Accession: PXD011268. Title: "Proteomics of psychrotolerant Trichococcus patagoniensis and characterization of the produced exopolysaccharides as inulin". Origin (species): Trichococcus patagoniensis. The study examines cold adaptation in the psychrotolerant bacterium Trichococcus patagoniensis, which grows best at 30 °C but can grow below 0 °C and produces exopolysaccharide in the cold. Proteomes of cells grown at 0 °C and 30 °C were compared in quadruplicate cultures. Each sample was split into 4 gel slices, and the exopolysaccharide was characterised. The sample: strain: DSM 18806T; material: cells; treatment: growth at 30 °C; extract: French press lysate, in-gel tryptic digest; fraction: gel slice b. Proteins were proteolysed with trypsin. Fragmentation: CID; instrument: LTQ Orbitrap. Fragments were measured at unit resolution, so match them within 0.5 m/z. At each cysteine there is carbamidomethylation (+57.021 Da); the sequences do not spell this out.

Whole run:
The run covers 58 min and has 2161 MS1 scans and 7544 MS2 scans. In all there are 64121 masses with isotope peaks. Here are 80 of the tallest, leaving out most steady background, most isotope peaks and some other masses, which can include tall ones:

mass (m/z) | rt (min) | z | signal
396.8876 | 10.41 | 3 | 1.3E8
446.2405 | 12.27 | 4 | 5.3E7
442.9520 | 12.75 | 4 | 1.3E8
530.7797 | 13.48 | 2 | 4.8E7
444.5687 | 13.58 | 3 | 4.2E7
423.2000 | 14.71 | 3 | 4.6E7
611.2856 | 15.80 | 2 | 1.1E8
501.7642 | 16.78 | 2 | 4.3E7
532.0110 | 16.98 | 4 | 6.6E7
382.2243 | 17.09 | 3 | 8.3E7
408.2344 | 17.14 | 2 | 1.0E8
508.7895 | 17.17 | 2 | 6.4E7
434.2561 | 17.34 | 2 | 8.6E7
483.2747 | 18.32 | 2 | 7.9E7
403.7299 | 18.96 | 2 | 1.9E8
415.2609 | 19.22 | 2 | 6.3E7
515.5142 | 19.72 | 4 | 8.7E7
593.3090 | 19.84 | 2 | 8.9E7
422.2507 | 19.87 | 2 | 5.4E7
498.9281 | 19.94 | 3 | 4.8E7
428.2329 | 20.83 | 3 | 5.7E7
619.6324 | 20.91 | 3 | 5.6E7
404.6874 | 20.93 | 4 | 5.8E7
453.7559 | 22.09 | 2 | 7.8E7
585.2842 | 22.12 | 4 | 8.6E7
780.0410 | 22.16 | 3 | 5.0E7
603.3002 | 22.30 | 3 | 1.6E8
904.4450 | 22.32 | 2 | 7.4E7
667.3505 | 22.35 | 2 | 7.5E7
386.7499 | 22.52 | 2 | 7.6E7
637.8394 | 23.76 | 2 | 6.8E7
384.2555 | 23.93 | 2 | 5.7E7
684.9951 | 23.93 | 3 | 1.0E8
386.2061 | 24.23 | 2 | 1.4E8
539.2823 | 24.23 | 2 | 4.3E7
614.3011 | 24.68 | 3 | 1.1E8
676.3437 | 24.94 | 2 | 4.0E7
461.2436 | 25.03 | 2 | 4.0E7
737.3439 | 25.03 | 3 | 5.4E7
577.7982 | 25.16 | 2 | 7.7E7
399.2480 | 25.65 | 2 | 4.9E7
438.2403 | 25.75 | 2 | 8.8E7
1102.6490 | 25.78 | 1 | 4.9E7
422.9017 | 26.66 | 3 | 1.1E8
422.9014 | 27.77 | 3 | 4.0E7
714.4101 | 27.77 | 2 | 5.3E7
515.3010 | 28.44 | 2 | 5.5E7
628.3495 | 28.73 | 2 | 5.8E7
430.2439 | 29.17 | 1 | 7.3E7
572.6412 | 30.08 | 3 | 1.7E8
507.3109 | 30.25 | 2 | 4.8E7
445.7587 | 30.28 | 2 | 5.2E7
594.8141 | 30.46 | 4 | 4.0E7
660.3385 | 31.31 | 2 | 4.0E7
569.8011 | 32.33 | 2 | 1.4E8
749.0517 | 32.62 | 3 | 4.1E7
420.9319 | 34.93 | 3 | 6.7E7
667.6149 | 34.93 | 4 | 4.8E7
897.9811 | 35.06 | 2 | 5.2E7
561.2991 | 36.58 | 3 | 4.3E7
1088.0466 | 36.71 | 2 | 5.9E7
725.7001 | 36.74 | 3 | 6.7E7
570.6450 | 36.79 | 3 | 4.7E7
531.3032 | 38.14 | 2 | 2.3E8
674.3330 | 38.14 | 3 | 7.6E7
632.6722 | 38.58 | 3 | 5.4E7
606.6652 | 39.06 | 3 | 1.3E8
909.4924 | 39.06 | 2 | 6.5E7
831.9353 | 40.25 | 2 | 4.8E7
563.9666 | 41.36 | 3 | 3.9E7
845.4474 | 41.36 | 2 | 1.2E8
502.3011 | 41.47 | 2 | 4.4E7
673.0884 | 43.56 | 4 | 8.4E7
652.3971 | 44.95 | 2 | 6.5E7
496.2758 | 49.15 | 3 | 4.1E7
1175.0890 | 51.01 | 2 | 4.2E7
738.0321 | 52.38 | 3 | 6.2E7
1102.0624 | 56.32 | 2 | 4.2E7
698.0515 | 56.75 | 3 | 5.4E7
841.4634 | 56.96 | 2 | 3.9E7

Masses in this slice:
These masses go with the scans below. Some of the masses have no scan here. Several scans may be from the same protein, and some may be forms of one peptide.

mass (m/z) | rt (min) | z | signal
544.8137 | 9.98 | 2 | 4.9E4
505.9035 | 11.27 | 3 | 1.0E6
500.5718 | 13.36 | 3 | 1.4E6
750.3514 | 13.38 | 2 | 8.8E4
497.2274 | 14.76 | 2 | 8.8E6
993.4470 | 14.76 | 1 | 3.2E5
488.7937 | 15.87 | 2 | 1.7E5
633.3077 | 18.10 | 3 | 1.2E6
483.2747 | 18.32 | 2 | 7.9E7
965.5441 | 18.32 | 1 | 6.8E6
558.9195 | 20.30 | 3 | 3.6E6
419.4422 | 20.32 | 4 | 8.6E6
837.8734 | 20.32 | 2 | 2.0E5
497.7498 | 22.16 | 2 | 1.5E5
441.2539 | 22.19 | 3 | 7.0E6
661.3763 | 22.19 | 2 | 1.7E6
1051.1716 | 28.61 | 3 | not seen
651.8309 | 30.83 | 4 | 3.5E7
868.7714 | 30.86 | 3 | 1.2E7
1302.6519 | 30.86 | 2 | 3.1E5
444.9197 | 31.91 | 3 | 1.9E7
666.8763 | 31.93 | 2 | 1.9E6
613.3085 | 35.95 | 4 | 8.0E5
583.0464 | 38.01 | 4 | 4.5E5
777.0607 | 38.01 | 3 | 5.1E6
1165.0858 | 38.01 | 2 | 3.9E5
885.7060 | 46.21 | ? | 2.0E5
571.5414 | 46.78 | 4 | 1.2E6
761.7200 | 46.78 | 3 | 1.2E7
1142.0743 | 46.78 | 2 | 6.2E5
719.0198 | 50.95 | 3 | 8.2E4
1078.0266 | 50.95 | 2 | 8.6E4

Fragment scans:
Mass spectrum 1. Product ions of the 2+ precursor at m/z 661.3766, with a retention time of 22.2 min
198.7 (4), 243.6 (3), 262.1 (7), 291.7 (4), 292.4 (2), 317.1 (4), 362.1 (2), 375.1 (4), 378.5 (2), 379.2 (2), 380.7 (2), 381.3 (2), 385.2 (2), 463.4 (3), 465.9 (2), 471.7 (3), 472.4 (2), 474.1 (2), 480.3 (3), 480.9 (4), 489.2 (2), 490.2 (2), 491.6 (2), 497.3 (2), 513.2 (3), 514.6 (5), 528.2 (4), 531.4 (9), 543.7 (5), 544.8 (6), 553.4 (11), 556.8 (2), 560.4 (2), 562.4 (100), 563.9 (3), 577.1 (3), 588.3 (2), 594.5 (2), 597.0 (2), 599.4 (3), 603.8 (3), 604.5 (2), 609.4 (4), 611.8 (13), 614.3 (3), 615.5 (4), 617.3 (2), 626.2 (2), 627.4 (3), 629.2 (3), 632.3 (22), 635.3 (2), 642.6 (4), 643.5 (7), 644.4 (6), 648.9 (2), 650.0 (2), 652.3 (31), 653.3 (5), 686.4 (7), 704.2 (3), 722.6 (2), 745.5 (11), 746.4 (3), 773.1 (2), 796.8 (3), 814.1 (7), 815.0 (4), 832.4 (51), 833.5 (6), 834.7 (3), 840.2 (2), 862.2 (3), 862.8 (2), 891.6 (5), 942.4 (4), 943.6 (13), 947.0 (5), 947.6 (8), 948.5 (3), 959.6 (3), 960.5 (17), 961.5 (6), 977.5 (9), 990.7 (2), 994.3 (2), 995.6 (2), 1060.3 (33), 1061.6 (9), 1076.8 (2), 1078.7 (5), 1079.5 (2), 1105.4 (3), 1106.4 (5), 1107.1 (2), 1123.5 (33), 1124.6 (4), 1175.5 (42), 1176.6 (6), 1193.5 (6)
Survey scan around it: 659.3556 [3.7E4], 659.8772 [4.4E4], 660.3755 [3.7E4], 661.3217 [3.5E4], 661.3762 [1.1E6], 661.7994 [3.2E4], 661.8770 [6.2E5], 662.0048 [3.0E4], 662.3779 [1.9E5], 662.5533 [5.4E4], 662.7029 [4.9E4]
Call: VVYQSLTRIDK (prob. 99%)
Fragment assignments: 562.4 [y9++] | 832.4 [y7] | 1175.5 [b10] | 1123.5 [y9] | 652.3 [prec-H2O++] | 632.3 [y5] | 960.5 [y8] | 611.8 [y10++] | 943.6 [y8-NH3] | 745.5 [y6] | 553.4 [y9-H2O++] | 531.4 [y4] | 947.6 [b8] | 262.1 [y2] | 961.5 [y8 M+1] | 833.5 [y7 M+1] | 1176.6 [b10 M+1] | 1124.6 [y9 M+1] | 942.4 [y8-H2O] | 375.1 [y3] | 614.3 [y5-H2O] | 746.4 [y6 M+1] | 948.5 [b8 M+1]

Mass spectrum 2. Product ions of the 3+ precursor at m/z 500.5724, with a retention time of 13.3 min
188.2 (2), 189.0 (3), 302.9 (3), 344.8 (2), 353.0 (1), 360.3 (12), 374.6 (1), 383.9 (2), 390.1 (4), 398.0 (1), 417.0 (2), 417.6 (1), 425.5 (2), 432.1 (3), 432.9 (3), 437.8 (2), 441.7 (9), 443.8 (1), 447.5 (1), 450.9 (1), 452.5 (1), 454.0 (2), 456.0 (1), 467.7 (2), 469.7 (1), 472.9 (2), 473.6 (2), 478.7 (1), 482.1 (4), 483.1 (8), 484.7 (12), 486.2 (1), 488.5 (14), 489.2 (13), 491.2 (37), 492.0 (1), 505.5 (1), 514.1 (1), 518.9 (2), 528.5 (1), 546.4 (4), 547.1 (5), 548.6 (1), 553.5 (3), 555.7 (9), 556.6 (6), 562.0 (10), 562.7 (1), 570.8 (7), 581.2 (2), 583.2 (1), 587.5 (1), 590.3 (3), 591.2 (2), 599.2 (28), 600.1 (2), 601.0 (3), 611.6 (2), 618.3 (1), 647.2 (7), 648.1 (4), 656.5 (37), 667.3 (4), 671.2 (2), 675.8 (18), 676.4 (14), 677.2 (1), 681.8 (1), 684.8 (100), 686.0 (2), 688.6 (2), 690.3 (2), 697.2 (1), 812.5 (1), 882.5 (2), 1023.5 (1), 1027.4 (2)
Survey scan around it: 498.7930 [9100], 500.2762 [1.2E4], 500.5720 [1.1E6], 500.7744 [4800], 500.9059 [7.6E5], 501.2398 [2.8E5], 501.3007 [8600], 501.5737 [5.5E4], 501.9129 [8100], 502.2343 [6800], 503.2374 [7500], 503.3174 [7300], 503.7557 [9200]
Call: MGNSEVGHTNIGAGR (prob. 99%)
Fragment assignments: 684.8 [y14++] | 656.5 [y13++] | 491.2 [y10++] | 599.2 [b12++ or y12++] | 675.8 [y14-H2O++] | 360.3 [y4] | 562.0 [b11-H2O++] | 441.7 [y9++] | 555.7 [y11++] | 570.8 [b11++] | 390.1 [b4] | 189.0 [b2] | 344.8 [y7++] | 688.6 [y7]

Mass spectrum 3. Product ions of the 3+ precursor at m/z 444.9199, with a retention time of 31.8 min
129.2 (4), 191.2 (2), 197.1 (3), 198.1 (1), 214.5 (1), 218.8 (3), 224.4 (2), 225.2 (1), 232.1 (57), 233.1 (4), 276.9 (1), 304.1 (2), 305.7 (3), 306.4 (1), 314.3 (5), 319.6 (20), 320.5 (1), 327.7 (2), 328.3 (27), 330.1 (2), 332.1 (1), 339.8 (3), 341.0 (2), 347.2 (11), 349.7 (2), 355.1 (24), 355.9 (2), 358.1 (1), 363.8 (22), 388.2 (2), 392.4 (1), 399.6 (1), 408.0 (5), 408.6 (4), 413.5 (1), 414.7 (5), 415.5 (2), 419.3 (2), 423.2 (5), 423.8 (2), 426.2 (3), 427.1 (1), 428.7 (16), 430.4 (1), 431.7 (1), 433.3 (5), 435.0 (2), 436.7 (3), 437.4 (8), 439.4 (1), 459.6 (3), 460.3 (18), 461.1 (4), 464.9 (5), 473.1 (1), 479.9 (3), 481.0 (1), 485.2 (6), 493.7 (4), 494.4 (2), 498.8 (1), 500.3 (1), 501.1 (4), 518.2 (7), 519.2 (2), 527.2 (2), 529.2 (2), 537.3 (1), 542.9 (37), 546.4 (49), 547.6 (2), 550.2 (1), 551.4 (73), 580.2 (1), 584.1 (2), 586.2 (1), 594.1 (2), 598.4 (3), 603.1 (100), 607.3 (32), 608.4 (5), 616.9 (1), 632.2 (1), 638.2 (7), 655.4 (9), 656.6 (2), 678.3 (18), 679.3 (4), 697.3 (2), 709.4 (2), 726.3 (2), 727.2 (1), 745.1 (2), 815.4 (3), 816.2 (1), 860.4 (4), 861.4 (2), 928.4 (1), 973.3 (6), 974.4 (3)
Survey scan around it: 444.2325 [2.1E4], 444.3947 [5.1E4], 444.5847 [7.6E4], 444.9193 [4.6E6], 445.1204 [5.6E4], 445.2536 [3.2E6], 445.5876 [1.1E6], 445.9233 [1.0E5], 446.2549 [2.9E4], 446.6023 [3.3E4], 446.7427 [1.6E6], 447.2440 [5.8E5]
Call: KLYLHAFLDGR (prob. 70%) or KIYLHAFLDGR (prob. 25%)
Mass alone cannot separate the I and L versions.
Fragment assignments (first sequence): 603.1 [y10++] | 551.4 [b9++] | 232.1 [y2] | 546.4 [y9++] | 607.3 [y5] | 328.3 [b5++] | 355.1 [b6-H2O++ or b6-NH3++] | 363.8 [b6++] | 319.6 [b5-NH3++ or b5-H2O++] | 460.3 [y4] | 678.3 [y6] | 428.7 [b7-NH3++ or b7-H2O++] | 347.2 [y3] | 655.4 [b5] | 437.4 [b7++] | 518.2 [b4] | 608.4 [y5 M+1] | 464.9 [y8++] | 679.3 [y6 M+1] | 461.1 [y4 M+1] | 493.7 [b8++] | 815.4 [y7] | 339.8 [y6++] | 519.2 [b4 M+1] | 816.2 [y7 M+1]

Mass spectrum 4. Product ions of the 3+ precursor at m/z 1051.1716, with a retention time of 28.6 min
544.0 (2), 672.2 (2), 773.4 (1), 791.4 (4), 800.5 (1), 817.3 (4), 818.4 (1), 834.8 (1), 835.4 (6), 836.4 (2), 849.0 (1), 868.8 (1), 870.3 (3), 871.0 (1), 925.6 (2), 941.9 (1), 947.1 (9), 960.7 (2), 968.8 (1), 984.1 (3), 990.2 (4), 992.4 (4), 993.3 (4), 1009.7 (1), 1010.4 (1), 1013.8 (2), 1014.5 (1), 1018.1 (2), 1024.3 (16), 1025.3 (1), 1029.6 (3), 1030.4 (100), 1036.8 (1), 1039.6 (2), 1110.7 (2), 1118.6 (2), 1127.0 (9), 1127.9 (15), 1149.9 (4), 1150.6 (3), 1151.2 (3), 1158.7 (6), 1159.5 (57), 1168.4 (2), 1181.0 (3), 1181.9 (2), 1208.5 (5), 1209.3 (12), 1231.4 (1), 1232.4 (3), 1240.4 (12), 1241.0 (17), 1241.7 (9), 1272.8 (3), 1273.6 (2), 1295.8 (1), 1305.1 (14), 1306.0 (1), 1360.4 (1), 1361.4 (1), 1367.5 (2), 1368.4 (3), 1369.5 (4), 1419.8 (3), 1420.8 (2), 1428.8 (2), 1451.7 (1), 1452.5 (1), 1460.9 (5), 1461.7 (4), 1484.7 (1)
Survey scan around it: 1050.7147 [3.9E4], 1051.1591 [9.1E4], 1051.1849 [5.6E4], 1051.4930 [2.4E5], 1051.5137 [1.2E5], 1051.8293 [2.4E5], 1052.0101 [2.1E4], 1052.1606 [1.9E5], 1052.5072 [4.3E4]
Call: IAETEKYPHVTFFM(ox)NGGRHEPFEGEGR (prob. 90%)
Fragment assignments: 1159.5 [y20++] | 1241.0 [y21++] | 1305.1 [y22++] | 1241.7 [a11] | 947.1 [y24+++] | 835.4 [b7] | 1460.9 [b25++] | 992.4 [y17++] | 791.4 [y7] | 817.3 [b7-H2O] | 1419.8 [y24++] | 1181.0 [b20++] | 870.3 [y22+++] | 836.4 [b7 M+1] | 1110.7 [y19++] | 818.4 [b7-H2O M+1]

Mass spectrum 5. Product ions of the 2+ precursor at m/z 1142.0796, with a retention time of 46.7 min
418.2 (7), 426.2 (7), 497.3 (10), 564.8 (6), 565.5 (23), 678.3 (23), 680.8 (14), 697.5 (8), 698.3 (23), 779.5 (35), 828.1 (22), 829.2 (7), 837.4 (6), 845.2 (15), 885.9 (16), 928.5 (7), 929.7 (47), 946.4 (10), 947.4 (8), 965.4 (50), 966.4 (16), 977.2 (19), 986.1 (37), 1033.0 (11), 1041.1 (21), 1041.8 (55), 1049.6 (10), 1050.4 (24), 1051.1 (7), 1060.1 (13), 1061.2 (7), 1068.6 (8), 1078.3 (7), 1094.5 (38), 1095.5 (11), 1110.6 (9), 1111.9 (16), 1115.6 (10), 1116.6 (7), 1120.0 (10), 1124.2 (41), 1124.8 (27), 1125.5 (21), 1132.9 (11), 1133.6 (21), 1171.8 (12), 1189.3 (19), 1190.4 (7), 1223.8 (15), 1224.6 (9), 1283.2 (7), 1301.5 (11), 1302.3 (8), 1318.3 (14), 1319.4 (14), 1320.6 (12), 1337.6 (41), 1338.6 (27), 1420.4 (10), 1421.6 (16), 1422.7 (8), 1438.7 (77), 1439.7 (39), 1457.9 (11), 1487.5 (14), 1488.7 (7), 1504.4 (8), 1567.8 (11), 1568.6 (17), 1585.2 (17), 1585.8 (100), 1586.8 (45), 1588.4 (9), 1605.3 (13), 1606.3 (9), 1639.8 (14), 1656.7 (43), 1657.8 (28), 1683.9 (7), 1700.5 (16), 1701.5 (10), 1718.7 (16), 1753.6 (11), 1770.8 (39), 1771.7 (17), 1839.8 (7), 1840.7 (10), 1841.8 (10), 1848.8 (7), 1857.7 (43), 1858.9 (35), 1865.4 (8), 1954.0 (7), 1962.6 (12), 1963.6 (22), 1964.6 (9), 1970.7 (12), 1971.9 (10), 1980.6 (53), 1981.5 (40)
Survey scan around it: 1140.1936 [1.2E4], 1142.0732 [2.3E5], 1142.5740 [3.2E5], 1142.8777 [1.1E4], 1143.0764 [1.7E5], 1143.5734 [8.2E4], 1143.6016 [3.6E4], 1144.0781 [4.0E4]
Call: AIQLSNAFTNEEWTLFDRK (prob. 99%)
Fragment assignments: 1585.8 [y12] | 1438.7 [y11] | 965.4 [y7] | 929.7 [y15++] | 1586.8 [y12 M+1] | 1857.7 [y15] | 1656.7 [y13] | 1337.6 [y10] | 1439.7 [y11 M+1] | 1770.8 [y14] | 1094.5 [y8] | 986.1 [y16++] | 779.5 [y6] | 1657.8 [y13 M+1] | 1338.6 [y10 M+1] | 678.3 [y5] | 565.5 [y4] | 698.3 [b7] | 1771.7 [y14 M+1] | 1568.6 [y12-NH3] | 966.4 [y7 M+1] | 1718.7 [b15] | 885.9 [y14++] | 1421.6 [y11-NH3] | 1223.8 [y9] | 845.2 [b8] | 1487.5 [b13-NH3] | 1970.7 [y16] | 1132.9 [prec-H2O++] | 1301.5 [b12-NH3] | 1095.5 [y8 M+1] | 1567.8 [y12-H2O] | 1971.9 [y16 M+1] | 1841.8 [y15-NH3 M+1] | 1840.7 [y15-NH3] | 946.4 [b9] | 1224.6 [y9 M+1] | 1302.3 [b12-NH3 M+1] | 1422.7 [y11-NH3 M+1] | 1848.8 [b16-NH3] | 1839.8 [y15-H2O] | 928.5 [b9-H2O] | 426.2 [b4] | 1488.7 [b13-NH3 M+1] | 418.2 [y3] | 1954.0 [y16-NH3]

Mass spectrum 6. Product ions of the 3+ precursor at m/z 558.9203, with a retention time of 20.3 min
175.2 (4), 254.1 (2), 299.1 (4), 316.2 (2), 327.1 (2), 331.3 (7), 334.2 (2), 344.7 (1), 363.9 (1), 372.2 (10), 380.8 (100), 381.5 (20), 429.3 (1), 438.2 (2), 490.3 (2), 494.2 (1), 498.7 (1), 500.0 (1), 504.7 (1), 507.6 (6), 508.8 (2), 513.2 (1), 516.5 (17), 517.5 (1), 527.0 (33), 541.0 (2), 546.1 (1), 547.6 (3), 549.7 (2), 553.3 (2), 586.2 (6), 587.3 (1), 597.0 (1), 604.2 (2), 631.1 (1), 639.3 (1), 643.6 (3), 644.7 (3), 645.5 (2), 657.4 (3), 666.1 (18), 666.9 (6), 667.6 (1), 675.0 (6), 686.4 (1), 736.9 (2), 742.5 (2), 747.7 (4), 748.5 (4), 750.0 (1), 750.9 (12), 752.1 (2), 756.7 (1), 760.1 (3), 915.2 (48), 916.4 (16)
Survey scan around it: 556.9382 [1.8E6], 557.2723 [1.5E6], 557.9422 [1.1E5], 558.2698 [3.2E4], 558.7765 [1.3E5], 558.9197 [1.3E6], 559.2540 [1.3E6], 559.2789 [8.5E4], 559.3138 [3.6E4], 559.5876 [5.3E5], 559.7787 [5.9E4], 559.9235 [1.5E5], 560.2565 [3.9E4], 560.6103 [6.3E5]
Call: YYAMDRDNRWER (prob. 99%)
Fragment assignments: 380.8 [y5++] | 915.2 [b7] | 666.1 [y10-H2O++] | 516.5 [y7++] | 916.4 [b7 M+1] | 750.9 [b11++] | 675.0 [y10++] | 299.1 [a2] | 175.2 [y1] | 490.3 [y3]

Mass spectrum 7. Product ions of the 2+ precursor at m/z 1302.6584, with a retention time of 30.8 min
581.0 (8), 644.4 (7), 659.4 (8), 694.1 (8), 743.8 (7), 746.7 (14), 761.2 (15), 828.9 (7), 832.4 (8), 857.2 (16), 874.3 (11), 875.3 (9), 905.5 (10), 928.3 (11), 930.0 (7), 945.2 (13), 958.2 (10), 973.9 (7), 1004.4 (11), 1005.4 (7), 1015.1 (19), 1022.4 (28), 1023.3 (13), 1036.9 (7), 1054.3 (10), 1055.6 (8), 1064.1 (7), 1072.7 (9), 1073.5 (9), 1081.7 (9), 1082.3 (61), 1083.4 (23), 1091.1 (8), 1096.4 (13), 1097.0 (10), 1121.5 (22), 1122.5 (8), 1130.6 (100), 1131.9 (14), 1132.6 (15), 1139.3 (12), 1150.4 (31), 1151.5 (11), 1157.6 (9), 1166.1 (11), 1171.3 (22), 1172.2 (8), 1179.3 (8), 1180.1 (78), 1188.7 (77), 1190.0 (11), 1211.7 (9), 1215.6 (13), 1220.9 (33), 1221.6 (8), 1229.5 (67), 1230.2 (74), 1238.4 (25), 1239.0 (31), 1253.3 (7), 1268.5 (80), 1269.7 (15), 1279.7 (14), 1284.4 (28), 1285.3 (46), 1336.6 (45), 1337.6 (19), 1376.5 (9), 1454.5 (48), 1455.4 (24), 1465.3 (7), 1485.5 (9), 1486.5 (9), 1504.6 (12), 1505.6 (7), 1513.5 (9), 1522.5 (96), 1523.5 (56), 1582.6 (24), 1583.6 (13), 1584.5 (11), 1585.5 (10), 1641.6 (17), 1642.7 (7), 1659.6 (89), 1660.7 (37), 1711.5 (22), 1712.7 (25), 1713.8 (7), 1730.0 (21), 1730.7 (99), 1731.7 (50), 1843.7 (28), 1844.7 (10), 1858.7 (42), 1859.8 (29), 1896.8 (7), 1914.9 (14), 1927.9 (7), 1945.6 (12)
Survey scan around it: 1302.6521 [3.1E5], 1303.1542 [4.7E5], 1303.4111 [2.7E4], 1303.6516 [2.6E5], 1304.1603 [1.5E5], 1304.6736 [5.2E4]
Call: VELAYNAIAHGEGEKFESAQDVVK (prob. 99%)
Fragment assignments: 1130.6 [b21++] | 1730.7 [y16] | 1522.5 [y14] | 1659.6 [y15] | 1268.5 [b12] | 1180.1 [b22++] | 1188.7 [y22++] | 1229.5 [b23++] | 1082.3 [b10] | 1523.5 [y14 M+1] | 1731.7 [y16 M+1] | 1454.5 [b14] | 1336.6 [y12] | 1858.7 [b17] | 1660.7 [y15 M+1] | 1150.4 [y10] | 1859.8 [b17 M+1] | 1022.4 [y9] | 1843.7 [y17] | 1455.4 [b14 M+1] | 1582.6 [b15] | 1083.4 [b10 M+1] | 1337.6 [y12 M+1] | 1641.6 [y15-H2O] | 857.2 [b8-NH3 or y8-H2O] | 761.2 [b7] | 1269.7 [b12 M+1] | 1131.9 [y21++] | 1914.9 [y18] | 1023.3 [y9 M+1] | 1096.4 [y20++] | 945.2 [b9] | 1583.6 [b15 M+1] | 1139.3 [b11] | 928.3 [b9-NH3] | 1151.5 [y10 M+1] | 874.3 [b8] | 1054.3 [a10] | 1844.7 [y17 M+1] | 875.3 [y8] | 1896.8 [y18-H2O] | 930.0 [b17++] | 1642.7 [y15-H2O M+1] | 1927.9 [b18-H2O]

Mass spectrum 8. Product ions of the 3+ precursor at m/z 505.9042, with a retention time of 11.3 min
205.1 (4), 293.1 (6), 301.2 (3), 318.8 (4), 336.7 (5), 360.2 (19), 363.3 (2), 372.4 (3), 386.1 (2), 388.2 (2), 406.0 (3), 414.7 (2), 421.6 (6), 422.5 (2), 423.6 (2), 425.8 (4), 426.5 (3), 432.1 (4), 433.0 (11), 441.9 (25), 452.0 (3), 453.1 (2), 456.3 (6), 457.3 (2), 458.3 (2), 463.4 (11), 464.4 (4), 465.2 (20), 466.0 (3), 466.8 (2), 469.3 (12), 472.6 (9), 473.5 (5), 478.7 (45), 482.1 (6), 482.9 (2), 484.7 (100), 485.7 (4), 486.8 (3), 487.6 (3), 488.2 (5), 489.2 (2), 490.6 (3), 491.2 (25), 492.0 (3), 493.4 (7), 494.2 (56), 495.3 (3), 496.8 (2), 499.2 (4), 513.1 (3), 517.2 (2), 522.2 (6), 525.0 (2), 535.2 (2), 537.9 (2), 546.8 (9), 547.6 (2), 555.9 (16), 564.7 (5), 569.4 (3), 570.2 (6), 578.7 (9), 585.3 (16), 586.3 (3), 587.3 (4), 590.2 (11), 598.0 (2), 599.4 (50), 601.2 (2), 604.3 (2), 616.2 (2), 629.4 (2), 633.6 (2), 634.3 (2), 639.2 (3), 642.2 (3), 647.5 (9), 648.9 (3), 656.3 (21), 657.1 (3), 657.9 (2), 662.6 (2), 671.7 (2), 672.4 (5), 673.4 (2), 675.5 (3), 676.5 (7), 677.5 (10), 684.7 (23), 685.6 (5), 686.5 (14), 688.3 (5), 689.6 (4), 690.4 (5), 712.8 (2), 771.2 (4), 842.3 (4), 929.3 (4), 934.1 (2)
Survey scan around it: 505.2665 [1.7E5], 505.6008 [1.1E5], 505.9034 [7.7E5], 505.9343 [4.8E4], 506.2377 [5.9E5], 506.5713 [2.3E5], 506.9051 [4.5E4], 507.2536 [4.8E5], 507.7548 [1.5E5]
Against scan 2, this peptide measures about 16.00 Da heavier. Shared peaks include scan 2's y4, y7, y9++, y10++, y11++, y13++ and y14++. Shifted by that mass, divided by the ion's charge: scan 2's b2 to 205.1, b11++ to 578.7.
Call: M(ox)GNSEVGHTNIGAGR (prob. 99%)
Fragment assignments: 599.4 [y12++] | 491.2 [y10++] | 441.9 [y9++] | 684.7 [y14++] | 656.3 [y13++] | 465.2 [b9++] | 360.2 [y4] | 555.9 [y11++] | 590.2 [y12-H2O++] | 578.7 [b11++] | 647.5 [y13-H2O++] | 546.8 [y11-H2O++] | 688.3 [y7] | 587.3 [y6] | 205.1 [b2] | 929.3 [b9]

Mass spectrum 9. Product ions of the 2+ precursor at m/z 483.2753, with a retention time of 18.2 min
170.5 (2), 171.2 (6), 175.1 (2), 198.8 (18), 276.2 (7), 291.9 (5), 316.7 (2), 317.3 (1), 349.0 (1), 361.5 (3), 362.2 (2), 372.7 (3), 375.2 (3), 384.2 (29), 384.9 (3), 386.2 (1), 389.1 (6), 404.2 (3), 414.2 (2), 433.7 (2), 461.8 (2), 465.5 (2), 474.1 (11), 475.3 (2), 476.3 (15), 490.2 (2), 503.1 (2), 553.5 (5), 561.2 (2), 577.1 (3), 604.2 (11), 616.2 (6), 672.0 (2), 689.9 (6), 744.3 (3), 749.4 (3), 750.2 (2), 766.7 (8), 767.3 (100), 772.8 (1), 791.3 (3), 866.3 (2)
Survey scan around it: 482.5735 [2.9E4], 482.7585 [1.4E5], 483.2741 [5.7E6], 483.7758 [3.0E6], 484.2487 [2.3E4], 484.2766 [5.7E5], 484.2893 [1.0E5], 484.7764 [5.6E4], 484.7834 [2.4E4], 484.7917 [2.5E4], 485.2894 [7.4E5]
Compared with scan 1, the neutral mass is about 356.20 Da lighter. Moved by the same mass: that scan's y4 to 175.1 (y1 here), y5 to 276.2 (y2 here), y6 to 389.1 (y3 here), y7 to 476.3 (y4 here), y8 to 604.2 (y5 here).
Call: VVYQSLTR (prob. 99%)
Fragment assignments: 767.3 [y6] | 384.2 [y6++] | 198.8 [b2] | 476.3 [y4] | 474.1 [prec-H2O++] | 604.2 [y5] | 276.2 [y2] | 389.1 [y3] | 171.2 [a2] | 749.4 [y6-H2O] | 577.1 [b5] | 791.3 [b7] | 362.2 [b3] | 433.7 [y7++] | 866.3 [y7] | 175.1 [y1] | 490.2 [b4]

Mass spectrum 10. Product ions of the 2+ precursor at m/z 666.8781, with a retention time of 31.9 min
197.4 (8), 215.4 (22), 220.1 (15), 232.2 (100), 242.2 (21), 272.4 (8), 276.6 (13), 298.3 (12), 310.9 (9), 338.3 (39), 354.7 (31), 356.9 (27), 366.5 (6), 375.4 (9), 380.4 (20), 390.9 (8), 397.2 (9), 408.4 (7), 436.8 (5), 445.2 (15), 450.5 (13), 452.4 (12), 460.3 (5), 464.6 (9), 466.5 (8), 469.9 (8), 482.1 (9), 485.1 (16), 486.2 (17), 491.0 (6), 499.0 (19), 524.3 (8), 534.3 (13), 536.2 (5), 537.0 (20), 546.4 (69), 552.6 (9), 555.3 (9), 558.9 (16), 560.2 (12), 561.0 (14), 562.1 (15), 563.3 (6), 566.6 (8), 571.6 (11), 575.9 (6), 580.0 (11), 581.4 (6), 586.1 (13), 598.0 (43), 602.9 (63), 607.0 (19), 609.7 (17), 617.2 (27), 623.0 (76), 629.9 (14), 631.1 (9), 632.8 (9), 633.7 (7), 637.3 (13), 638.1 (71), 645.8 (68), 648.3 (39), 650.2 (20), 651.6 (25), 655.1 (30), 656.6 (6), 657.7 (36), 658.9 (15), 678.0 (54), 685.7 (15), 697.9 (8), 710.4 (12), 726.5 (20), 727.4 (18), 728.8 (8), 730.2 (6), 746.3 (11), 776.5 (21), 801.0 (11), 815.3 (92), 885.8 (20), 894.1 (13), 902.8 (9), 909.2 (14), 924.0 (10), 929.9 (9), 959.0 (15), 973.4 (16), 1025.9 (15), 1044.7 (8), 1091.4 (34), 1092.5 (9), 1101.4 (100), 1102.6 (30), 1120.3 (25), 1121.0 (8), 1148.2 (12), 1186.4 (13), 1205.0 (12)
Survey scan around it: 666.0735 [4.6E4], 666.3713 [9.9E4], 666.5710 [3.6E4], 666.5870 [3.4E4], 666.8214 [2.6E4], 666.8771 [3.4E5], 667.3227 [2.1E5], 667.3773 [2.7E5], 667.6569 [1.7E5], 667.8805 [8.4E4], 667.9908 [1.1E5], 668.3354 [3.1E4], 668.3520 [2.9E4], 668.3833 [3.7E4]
Call: KLYLHAFLDGR (prob. 70%) or KIYLHAFLDGR (prob. 25%)
Mass alone cannot separate the I and L versions.
Fragment assignments (first sequence): 1101.4 [b9] | 232.2 [y2] | 815.3 [y7] | 546.4 [y9++] | 602.9 [y10++] | 678.0 [y6] | 657.7 [prec-H2O++] | 1091.4 [y9] | 1102.6 [b9 M+1] | 655.1 [b5] | 242.2 [b2] | 607.0 [y5] | 637.3 [b5-H2O] | 464.6 [y8++] | 1092.5 [y9 M+1] | 408.4 [y7++] | 460.3 [y4]

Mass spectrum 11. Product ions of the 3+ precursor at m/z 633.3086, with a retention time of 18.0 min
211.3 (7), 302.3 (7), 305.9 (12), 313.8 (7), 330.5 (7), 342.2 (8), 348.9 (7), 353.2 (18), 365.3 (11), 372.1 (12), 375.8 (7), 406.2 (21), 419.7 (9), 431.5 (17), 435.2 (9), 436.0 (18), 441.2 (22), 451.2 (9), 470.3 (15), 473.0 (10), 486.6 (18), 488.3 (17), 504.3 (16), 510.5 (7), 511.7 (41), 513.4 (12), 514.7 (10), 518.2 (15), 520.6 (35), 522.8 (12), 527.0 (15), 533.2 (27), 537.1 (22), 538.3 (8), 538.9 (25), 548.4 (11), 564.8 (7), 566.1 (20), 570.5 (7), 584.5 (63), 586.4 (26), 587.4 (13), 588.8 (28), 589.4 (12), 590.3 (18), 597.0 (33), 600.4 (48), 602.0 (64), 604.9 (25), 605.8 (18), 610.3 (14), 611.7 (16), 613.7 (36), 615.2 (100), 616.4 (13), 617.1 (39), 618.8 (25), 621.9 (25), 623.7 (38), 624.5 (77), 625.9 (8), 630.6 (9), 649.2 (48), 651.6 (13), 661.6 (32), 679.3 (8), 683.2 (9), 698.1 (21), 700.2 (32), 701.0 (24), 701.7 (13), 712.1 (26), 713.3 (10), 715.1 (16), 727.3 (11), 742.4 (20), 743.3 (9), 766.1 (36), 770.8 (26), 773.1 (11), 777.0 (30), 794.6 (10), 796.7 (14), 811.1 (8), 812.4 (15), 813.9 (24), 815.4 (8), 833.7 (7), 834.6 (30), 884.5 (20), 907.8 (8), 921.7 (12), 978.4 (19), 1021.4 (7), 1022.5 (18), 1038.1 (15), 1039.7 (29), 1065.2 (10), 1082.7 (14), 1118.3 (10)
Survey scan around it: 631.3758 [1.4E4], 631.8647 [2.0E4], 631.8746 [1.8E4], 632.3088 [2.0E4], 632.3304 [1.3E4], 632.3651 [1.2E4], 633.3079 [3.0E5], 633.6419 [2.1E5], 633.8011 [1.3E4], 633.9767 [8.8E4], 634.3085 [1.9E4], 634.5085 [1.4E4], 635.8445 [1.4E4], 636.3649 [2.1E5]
Call: no peptide assigned

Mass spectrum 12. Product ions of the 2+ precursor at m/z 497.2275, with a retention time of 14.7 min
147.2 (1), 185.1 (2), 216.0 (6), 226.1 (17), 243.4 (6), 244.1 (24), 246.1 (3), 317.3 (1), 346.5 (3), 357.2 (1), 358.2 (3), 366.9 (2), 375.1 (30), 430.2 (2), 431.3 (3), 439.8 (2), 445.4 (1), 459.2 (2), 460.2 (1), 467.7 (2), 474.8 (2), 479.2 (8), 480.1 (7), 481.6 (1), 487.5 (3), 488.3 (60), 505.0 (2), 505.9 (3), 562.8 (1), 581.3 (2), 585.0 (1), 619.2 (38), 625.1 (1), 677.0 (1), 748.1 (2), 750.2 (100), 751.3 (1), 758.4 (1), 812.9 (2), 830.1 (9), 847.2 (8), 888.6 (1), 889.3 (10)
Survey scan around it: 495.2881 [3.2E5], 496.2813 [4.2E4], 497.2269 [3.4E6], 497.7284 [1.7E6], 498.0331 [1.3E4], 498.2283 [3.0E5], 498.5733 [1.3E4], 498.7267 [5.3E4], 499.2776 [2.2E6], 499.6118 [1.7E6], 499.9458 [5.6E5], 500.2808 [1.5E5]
Call: NEMMGNAVK (prob. 99%)
Fragment assignments: 750.2 [y7] | 619.2 [y6] | 375.1 [b3] | 244.1 [b2] | 226.1 [b2-H2O] | 830.1 [b8-NH3] | 847.2 [b8] | 505.9 [b4] | 246.1 [y2] | 358.2 [b3-NH3] | 748.1 [b7] | 751.3 [y7 M+1]

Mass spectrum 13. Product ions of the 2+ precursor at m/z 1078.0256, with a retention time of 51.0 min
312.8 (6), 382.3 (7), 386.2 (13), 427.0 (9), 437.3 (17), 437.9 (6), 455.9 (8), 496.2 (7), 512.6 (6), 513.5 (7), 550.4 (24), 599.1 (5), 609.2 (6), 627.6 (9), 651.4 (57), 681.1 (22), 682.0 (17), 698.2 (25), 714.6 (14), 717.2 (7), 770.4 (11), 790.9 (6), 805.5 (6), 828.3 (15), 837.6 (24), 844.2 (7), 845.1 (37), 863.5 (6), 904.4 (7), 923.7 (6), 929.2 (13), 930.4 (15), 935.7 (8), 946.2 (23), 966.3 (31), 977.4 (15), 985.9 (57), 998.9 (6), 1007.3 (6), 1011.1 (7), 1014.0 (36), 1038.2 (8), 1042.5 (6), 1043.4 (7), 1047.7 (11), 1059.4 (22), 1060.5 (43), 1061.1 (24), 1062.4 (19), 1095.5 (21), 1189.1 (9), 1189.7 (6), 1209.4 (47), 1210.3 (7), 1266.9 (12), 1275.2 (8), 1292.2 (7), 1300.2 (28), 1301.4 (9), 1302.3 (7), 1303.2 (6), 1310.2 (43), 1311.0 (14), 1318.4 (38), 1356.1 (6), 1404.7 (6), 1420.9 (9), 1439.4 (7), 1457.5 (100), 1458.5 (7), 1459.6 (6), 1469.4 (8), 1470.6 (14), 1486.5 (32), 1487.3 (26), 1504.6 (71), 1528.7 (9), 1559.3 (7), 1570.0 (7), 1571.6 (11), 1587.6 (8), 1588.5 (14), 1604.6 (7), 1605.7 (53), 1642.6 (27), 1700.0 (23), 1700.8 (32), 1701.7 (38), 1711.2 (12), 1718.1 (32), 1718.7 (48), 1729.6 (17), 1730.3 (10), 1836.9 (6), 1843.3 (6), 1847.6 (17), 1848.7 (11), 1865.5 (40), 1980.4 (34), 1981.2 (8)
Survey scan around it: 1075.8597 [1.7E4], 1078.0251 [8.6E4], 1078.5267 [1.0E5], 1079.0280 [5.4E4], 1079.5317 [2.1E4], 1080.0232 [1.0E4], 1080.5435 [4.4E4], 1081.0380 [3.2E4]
Relative to scan 5, this peptide measures about 128.11 Da lighter. Recurring here: scan 5's b7, b8, b9 and b15. Moved by the same mass: scan 5's y4 to 437.3 (y3 here), y5 to 550.4 (y4 here), y6 to 651.4 (y5 here), y8 to 966.3 (y7 here), y9 to 1095.5 (y8 here).
Call: AIQLSNAFTNEEWTLFDR (prob. 99%)
Fragment assignments: 1457.5 [y11] | 1504.6 [b13] | 651.4 [y5] | 985.9 [y16++] | 1605.7 [b14] | 1718.7 [b15] | 1209.4 [y9] | 1310.2 [y10] | 1060.5 [b10] | 1701.7 [b15-NH3] | 1318.4 [b12] | 845.1 [b8] | 1700.8 [b15-H2O] | 1486.5 [b13-H2O] | 966.3 [y7] | 1642.6 [y13] | 1487.3 [b13-H2O M+1] | 698.2 [b7] | 550.4 [y4] | 946.2 [b9] | 681.1 [b7-NH3] | 1095.5 [y8] | 1847.6 [b16-H2O] | 437.3 [y3] | 1729.6 [y14] | 828.3 [b8-NH3] | 1311.0 [y10 M+1] | 1588.5 [b14-NH3] | 1848.7 [b16-H2O M+1] | 1528.7 [y12] | 1587.6 [b14-H2O] | 1210.3 [y9 M+1] | 1439.4 [y11-H2O] | 1458.5 [y11 M+1] | 496.2 [b5-NH3] | 1043.4 [b10-NH3] | 609.2 [b6-H2O] | 599.1 [a6]

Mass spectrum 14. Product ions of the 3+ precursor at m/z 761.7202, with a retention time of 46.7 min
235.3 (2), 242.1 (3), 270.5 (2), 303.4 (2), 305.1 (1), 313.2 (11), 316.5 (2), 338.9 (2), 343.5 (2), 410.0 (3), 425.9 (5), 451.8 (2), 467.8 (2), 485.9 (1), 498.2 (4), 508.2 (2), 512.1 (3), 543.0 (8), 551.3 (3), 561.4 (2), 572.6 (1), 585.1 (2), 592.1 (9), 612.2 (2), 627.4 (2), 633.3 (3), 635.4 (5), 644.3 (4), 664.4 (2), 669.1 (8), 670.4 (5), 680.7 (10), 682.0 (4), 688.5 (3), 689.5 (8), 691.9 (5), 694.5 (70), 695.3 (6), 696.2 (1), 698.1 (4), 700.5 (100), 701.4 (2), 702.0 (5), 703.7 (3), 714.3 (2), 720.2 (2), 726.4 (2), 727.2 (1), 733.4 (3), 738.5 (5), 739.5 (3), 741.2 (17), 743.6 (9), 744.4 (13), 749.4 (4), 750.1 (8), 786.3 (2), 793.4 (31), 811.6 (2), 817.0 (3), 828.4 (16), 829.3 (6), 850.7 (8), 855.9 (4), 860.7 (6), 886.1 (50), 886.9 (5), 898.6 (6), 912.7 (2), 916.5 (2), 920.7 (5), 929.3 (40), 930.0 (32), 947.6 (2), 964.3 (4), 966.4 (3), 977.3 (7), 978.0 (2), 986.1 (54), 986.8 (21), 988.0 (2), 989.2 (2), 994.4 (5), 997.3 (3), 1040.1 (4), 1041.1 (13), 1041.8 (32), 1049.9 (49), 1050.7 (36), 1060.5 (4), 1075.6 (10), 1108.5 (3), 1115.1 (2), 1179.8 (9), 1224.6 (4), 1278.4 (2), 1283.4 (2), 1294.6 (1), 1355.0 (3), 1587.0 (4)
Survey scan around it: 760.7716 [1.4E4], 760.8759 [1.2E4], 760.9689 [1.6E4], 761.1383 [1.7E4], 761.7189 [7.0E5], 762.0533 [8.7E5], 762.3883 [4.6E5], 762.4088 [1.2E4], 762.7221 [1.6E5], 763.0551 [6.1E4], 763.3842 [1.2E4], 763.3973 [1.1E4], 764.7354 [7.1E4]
Same neutral mass as scan 5, in a different charge state and at about the same time. The peaks in common include that scan's y14++, y15++ and y16++.
Call: AIQLSNAFTNEEWTLFDRK (prob. 99%)
Fragment assignments: 700.5 [y17+++] | 986.1 [y16++] | 886.1 [y14++] | 1049.9 [y17++] | 929.3 [y15++] | 793.4 [y12++] | 828.4 [b8-NH3] | 1041.1 [y17-H2O++] | 313.2 [b3] | 669.1 [y10++] | 829.3 [b8-NH3 M+1] | 1060.5 [b10] | 947.6 [y7-H2O] | 612.2 [y9++]

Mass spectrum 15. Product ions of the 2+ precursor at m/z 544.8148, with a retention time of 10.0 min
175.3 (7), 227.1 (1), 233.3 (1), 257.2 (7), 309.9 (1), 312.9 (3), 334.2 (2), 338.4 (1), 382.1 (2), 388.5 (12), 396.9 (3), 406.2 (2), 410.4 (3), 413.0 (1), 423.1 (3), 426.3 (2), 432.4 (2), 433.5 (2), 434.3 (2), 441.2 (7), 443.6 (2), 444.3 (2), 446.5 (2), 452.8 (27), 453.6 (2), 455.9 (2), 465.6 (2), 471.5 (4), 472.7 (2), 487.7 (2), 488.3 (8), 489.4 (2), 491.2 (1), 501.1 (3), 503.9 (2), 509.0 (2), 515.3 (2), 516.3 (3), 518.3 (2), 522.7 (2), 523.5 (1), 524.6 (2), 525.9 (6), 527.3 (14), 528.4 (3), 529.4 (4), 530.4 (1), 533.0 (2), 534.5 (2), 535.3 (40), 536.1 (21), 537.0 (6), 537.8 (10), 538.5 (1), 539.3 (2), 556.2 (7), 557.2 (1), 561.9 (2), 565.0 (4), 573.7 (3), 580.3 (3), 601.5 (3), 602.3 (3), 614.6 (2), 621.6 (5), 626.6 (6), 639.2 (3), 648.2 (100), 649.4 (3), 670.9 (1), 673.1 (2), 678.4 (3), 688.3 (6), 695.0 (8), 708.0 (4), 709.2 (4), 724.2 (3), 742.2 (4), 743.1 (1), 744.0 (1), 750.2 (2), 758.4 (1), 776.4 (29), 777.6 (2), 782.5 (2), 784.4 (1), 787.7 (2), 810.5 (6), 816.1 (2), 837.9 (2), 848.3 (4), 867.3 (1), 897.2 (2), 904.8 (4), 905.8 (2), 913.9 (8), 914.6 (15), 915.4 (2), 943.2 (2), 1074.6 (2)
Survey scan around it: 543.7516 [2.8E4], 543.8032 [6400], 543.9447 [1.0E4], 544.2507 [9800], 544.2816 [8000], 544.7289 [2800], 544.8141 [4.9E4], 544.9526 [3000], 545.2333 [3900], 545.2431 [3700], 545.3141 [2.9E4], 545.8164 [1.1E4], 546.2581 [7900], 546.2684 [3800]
Call: LAKKPNFDR (prob. 90%)
Fragment assignments: 648.2 [y5] | 776.4 [y6] | 452.8 [y7++] | 914.6 [b8] | 388.5 [y6++] | 441.2 [b4] | 649.4 [y5 M+1] | 777.6 [y6 M+1] | 915.4 [b8 M+1]

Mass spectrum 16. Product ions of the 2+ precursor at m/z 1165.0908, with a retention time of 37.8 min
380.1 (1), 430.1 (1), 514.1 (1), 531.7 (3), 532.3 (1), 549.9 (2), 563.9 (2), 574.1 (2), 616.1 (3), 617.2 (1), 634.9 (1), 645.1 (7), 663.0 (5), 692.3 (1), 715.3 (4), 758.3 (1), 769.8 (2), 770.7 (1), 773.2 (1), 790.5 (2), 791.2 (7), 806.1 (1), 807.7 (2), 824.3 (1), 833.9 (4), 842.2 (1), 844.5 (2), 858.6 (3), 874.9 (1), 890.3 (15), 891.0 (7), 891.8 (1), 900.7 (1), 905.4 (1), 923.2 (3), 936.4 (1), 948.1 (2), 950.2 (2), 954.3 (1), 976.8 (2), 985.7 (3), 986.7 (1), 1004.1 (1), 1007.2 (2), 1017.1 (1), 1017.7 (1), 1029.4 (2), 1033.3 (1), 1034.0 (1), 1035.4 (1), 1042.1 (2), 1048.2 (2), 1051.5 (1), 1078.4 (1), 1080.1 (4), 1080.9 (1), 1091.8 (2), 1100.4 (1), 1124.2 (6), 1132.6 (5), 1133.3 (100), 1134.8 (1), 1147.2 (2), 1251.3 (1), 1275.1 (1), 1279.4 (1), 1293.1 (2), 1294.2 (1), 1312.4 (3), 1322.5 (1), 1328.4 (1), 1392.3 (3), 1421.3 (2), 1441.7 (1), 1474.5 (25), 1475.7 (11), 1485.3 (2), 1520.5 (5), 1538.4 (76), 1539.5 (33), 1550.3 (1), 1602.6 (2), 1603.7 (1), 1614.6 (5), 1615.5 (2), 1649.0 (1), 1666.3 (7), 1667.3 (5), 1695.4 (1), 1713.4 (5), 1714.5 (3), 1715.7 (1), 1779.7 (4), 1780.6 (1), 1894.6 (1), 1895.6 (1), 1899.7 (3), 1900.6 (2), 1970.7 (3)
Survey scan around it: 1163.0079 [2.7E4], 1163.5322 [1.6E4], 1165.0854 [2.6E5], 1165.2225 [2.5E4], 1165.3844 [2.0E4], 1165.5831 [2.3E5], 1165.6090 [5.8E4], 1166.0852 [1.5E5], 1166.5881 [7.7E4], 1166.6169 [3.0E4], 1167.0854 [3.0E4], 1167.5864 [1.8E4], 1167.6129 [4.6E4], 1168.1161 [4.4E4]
Call: VATYDLKPEM(ox)SAYEVGEALVK (prob. 99%)
Fragment assignments: 1538.4 [y14] | 1539.5 [y14 M+1] | 890.3 [y16++] | 645.1 [b6-H2O] | 791.2 [b7] | 663.0 [b6] | 1614.6 [b14] | 1520.5 [y14-H2O] | 1779.7 [y16] | 715.3 [y7] | 833.9 [y15++] | 1080.1 [y19++] | 1970.7 [b18] | 1899.7 [b17] | 1312.4 [y12] | 616.1 [y6] | 844.5 [y8] | 1900.6 [b17 M+1] | 1485.3 [b13] | 1615.5 [b14 M+1] | 1029.4 [y18++] | 769.8 [y14++] | 948.1 [y17++] | 807.7 [b14++] | 617.2 [y6 M+1] | 1780.6 [y16 M+1]

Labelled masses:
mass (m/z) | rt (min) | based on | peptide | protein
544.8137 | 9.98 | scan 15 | LAKKPNFDR | gpmI
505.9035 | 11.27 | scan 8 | M(ox)GNSEVGHTNIGAGR | gpmI
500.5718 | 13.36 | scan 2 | MGNSEVGHTNIGAGR | gpmI
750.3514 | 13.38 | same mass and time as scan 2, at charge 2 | MGNSEVGHTNIGAGR | gpmI
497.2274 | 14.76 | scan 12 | NEMMGNAVK | gpmI
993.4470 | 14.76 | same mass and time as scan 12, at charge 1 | NEMMGNAVK | gpmI
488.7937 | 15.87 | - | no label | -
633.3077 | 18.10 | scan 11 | no label | -
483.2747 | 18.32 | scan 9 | VVYQSLTR | gpmI
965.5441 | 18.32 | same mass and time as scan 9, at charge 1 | VVYQSLTR | gpmI
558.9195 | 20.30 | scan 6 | YYAMDRDNRWER | gpmI
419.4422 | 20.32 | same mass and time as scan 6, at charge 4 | YYAMDRDNRWER | gpmI
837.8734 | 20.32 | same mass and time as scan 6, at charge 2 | YYAMDRDNRWER | gpmI
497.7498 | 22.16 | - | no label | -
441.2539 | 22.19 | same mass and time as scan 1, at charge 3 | VVYQSLTRIDK | gpmI
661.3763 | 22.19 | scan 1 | VVYQSLTRIDK | gpmI
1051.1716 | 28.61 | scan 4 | IAETEKYPHVTFFM(ox)NGGRHEPFEGEGR | gpmI
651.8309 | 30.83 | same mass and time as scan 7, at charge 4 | VELAYNAIAHGEGEKFESAQDVVK | gpmI
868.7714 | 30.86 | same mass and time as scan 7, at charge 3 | VELAYNAIAHGEGEKFESAQDVVK | gpmI
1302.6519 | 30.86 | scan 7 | VELAYNAIAHGEGEKFESAQDVVK | gpmI
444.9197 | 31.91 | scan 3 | KLYLHAFLDGR (I or L uncertain) | gpmI
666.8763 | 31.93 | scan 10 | KLYLHAFLDGR (I or L uncertain) | gpmI
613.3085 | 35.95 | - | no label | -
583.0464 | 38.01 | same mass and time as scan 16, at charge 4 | VATYDLKPEM(ox)SAYEVGEALVK | gpmI
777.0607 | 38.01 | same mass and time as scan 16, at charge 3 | VATYDLKPEM(ox)SAYEVGEALVK | gpmI
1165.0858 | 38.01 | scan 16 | VATYDLKPEM(ox)SAYEVGEALVK | gpmI
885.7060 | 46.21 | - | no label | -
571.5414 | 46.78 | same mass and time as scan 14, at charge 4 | AIQLSNAFTNEEWTLFDRK | gpmI
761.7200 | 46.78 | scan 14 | AIQLSNAFTNEEWTLFDRK | gpmI
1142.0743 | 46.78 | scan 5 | AIQLSNAFTNEEWTLFDRK | gpmI
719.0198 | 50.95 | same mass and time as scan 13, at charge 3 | AIQLSNAFTNEEWTLFDR | gpmI
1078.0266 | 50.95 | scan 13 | AIQLSNAFTNEEWTLFDR | gpmI

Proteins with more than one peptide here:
- Scans 1, 2, 3, 4, 5, 6, 7, 8, 9, 10, 12, 13, 14, 15 and 16: 12 peptides of 2,3-bisphosphoglycerate-independent phosphoglycerate mutase (gpmI, A0A2T5IN72). These scans cover residues 18-35, 59-84, 143-153, 186-221, 264-282, 329-355 and 363-383 of its 510 residues.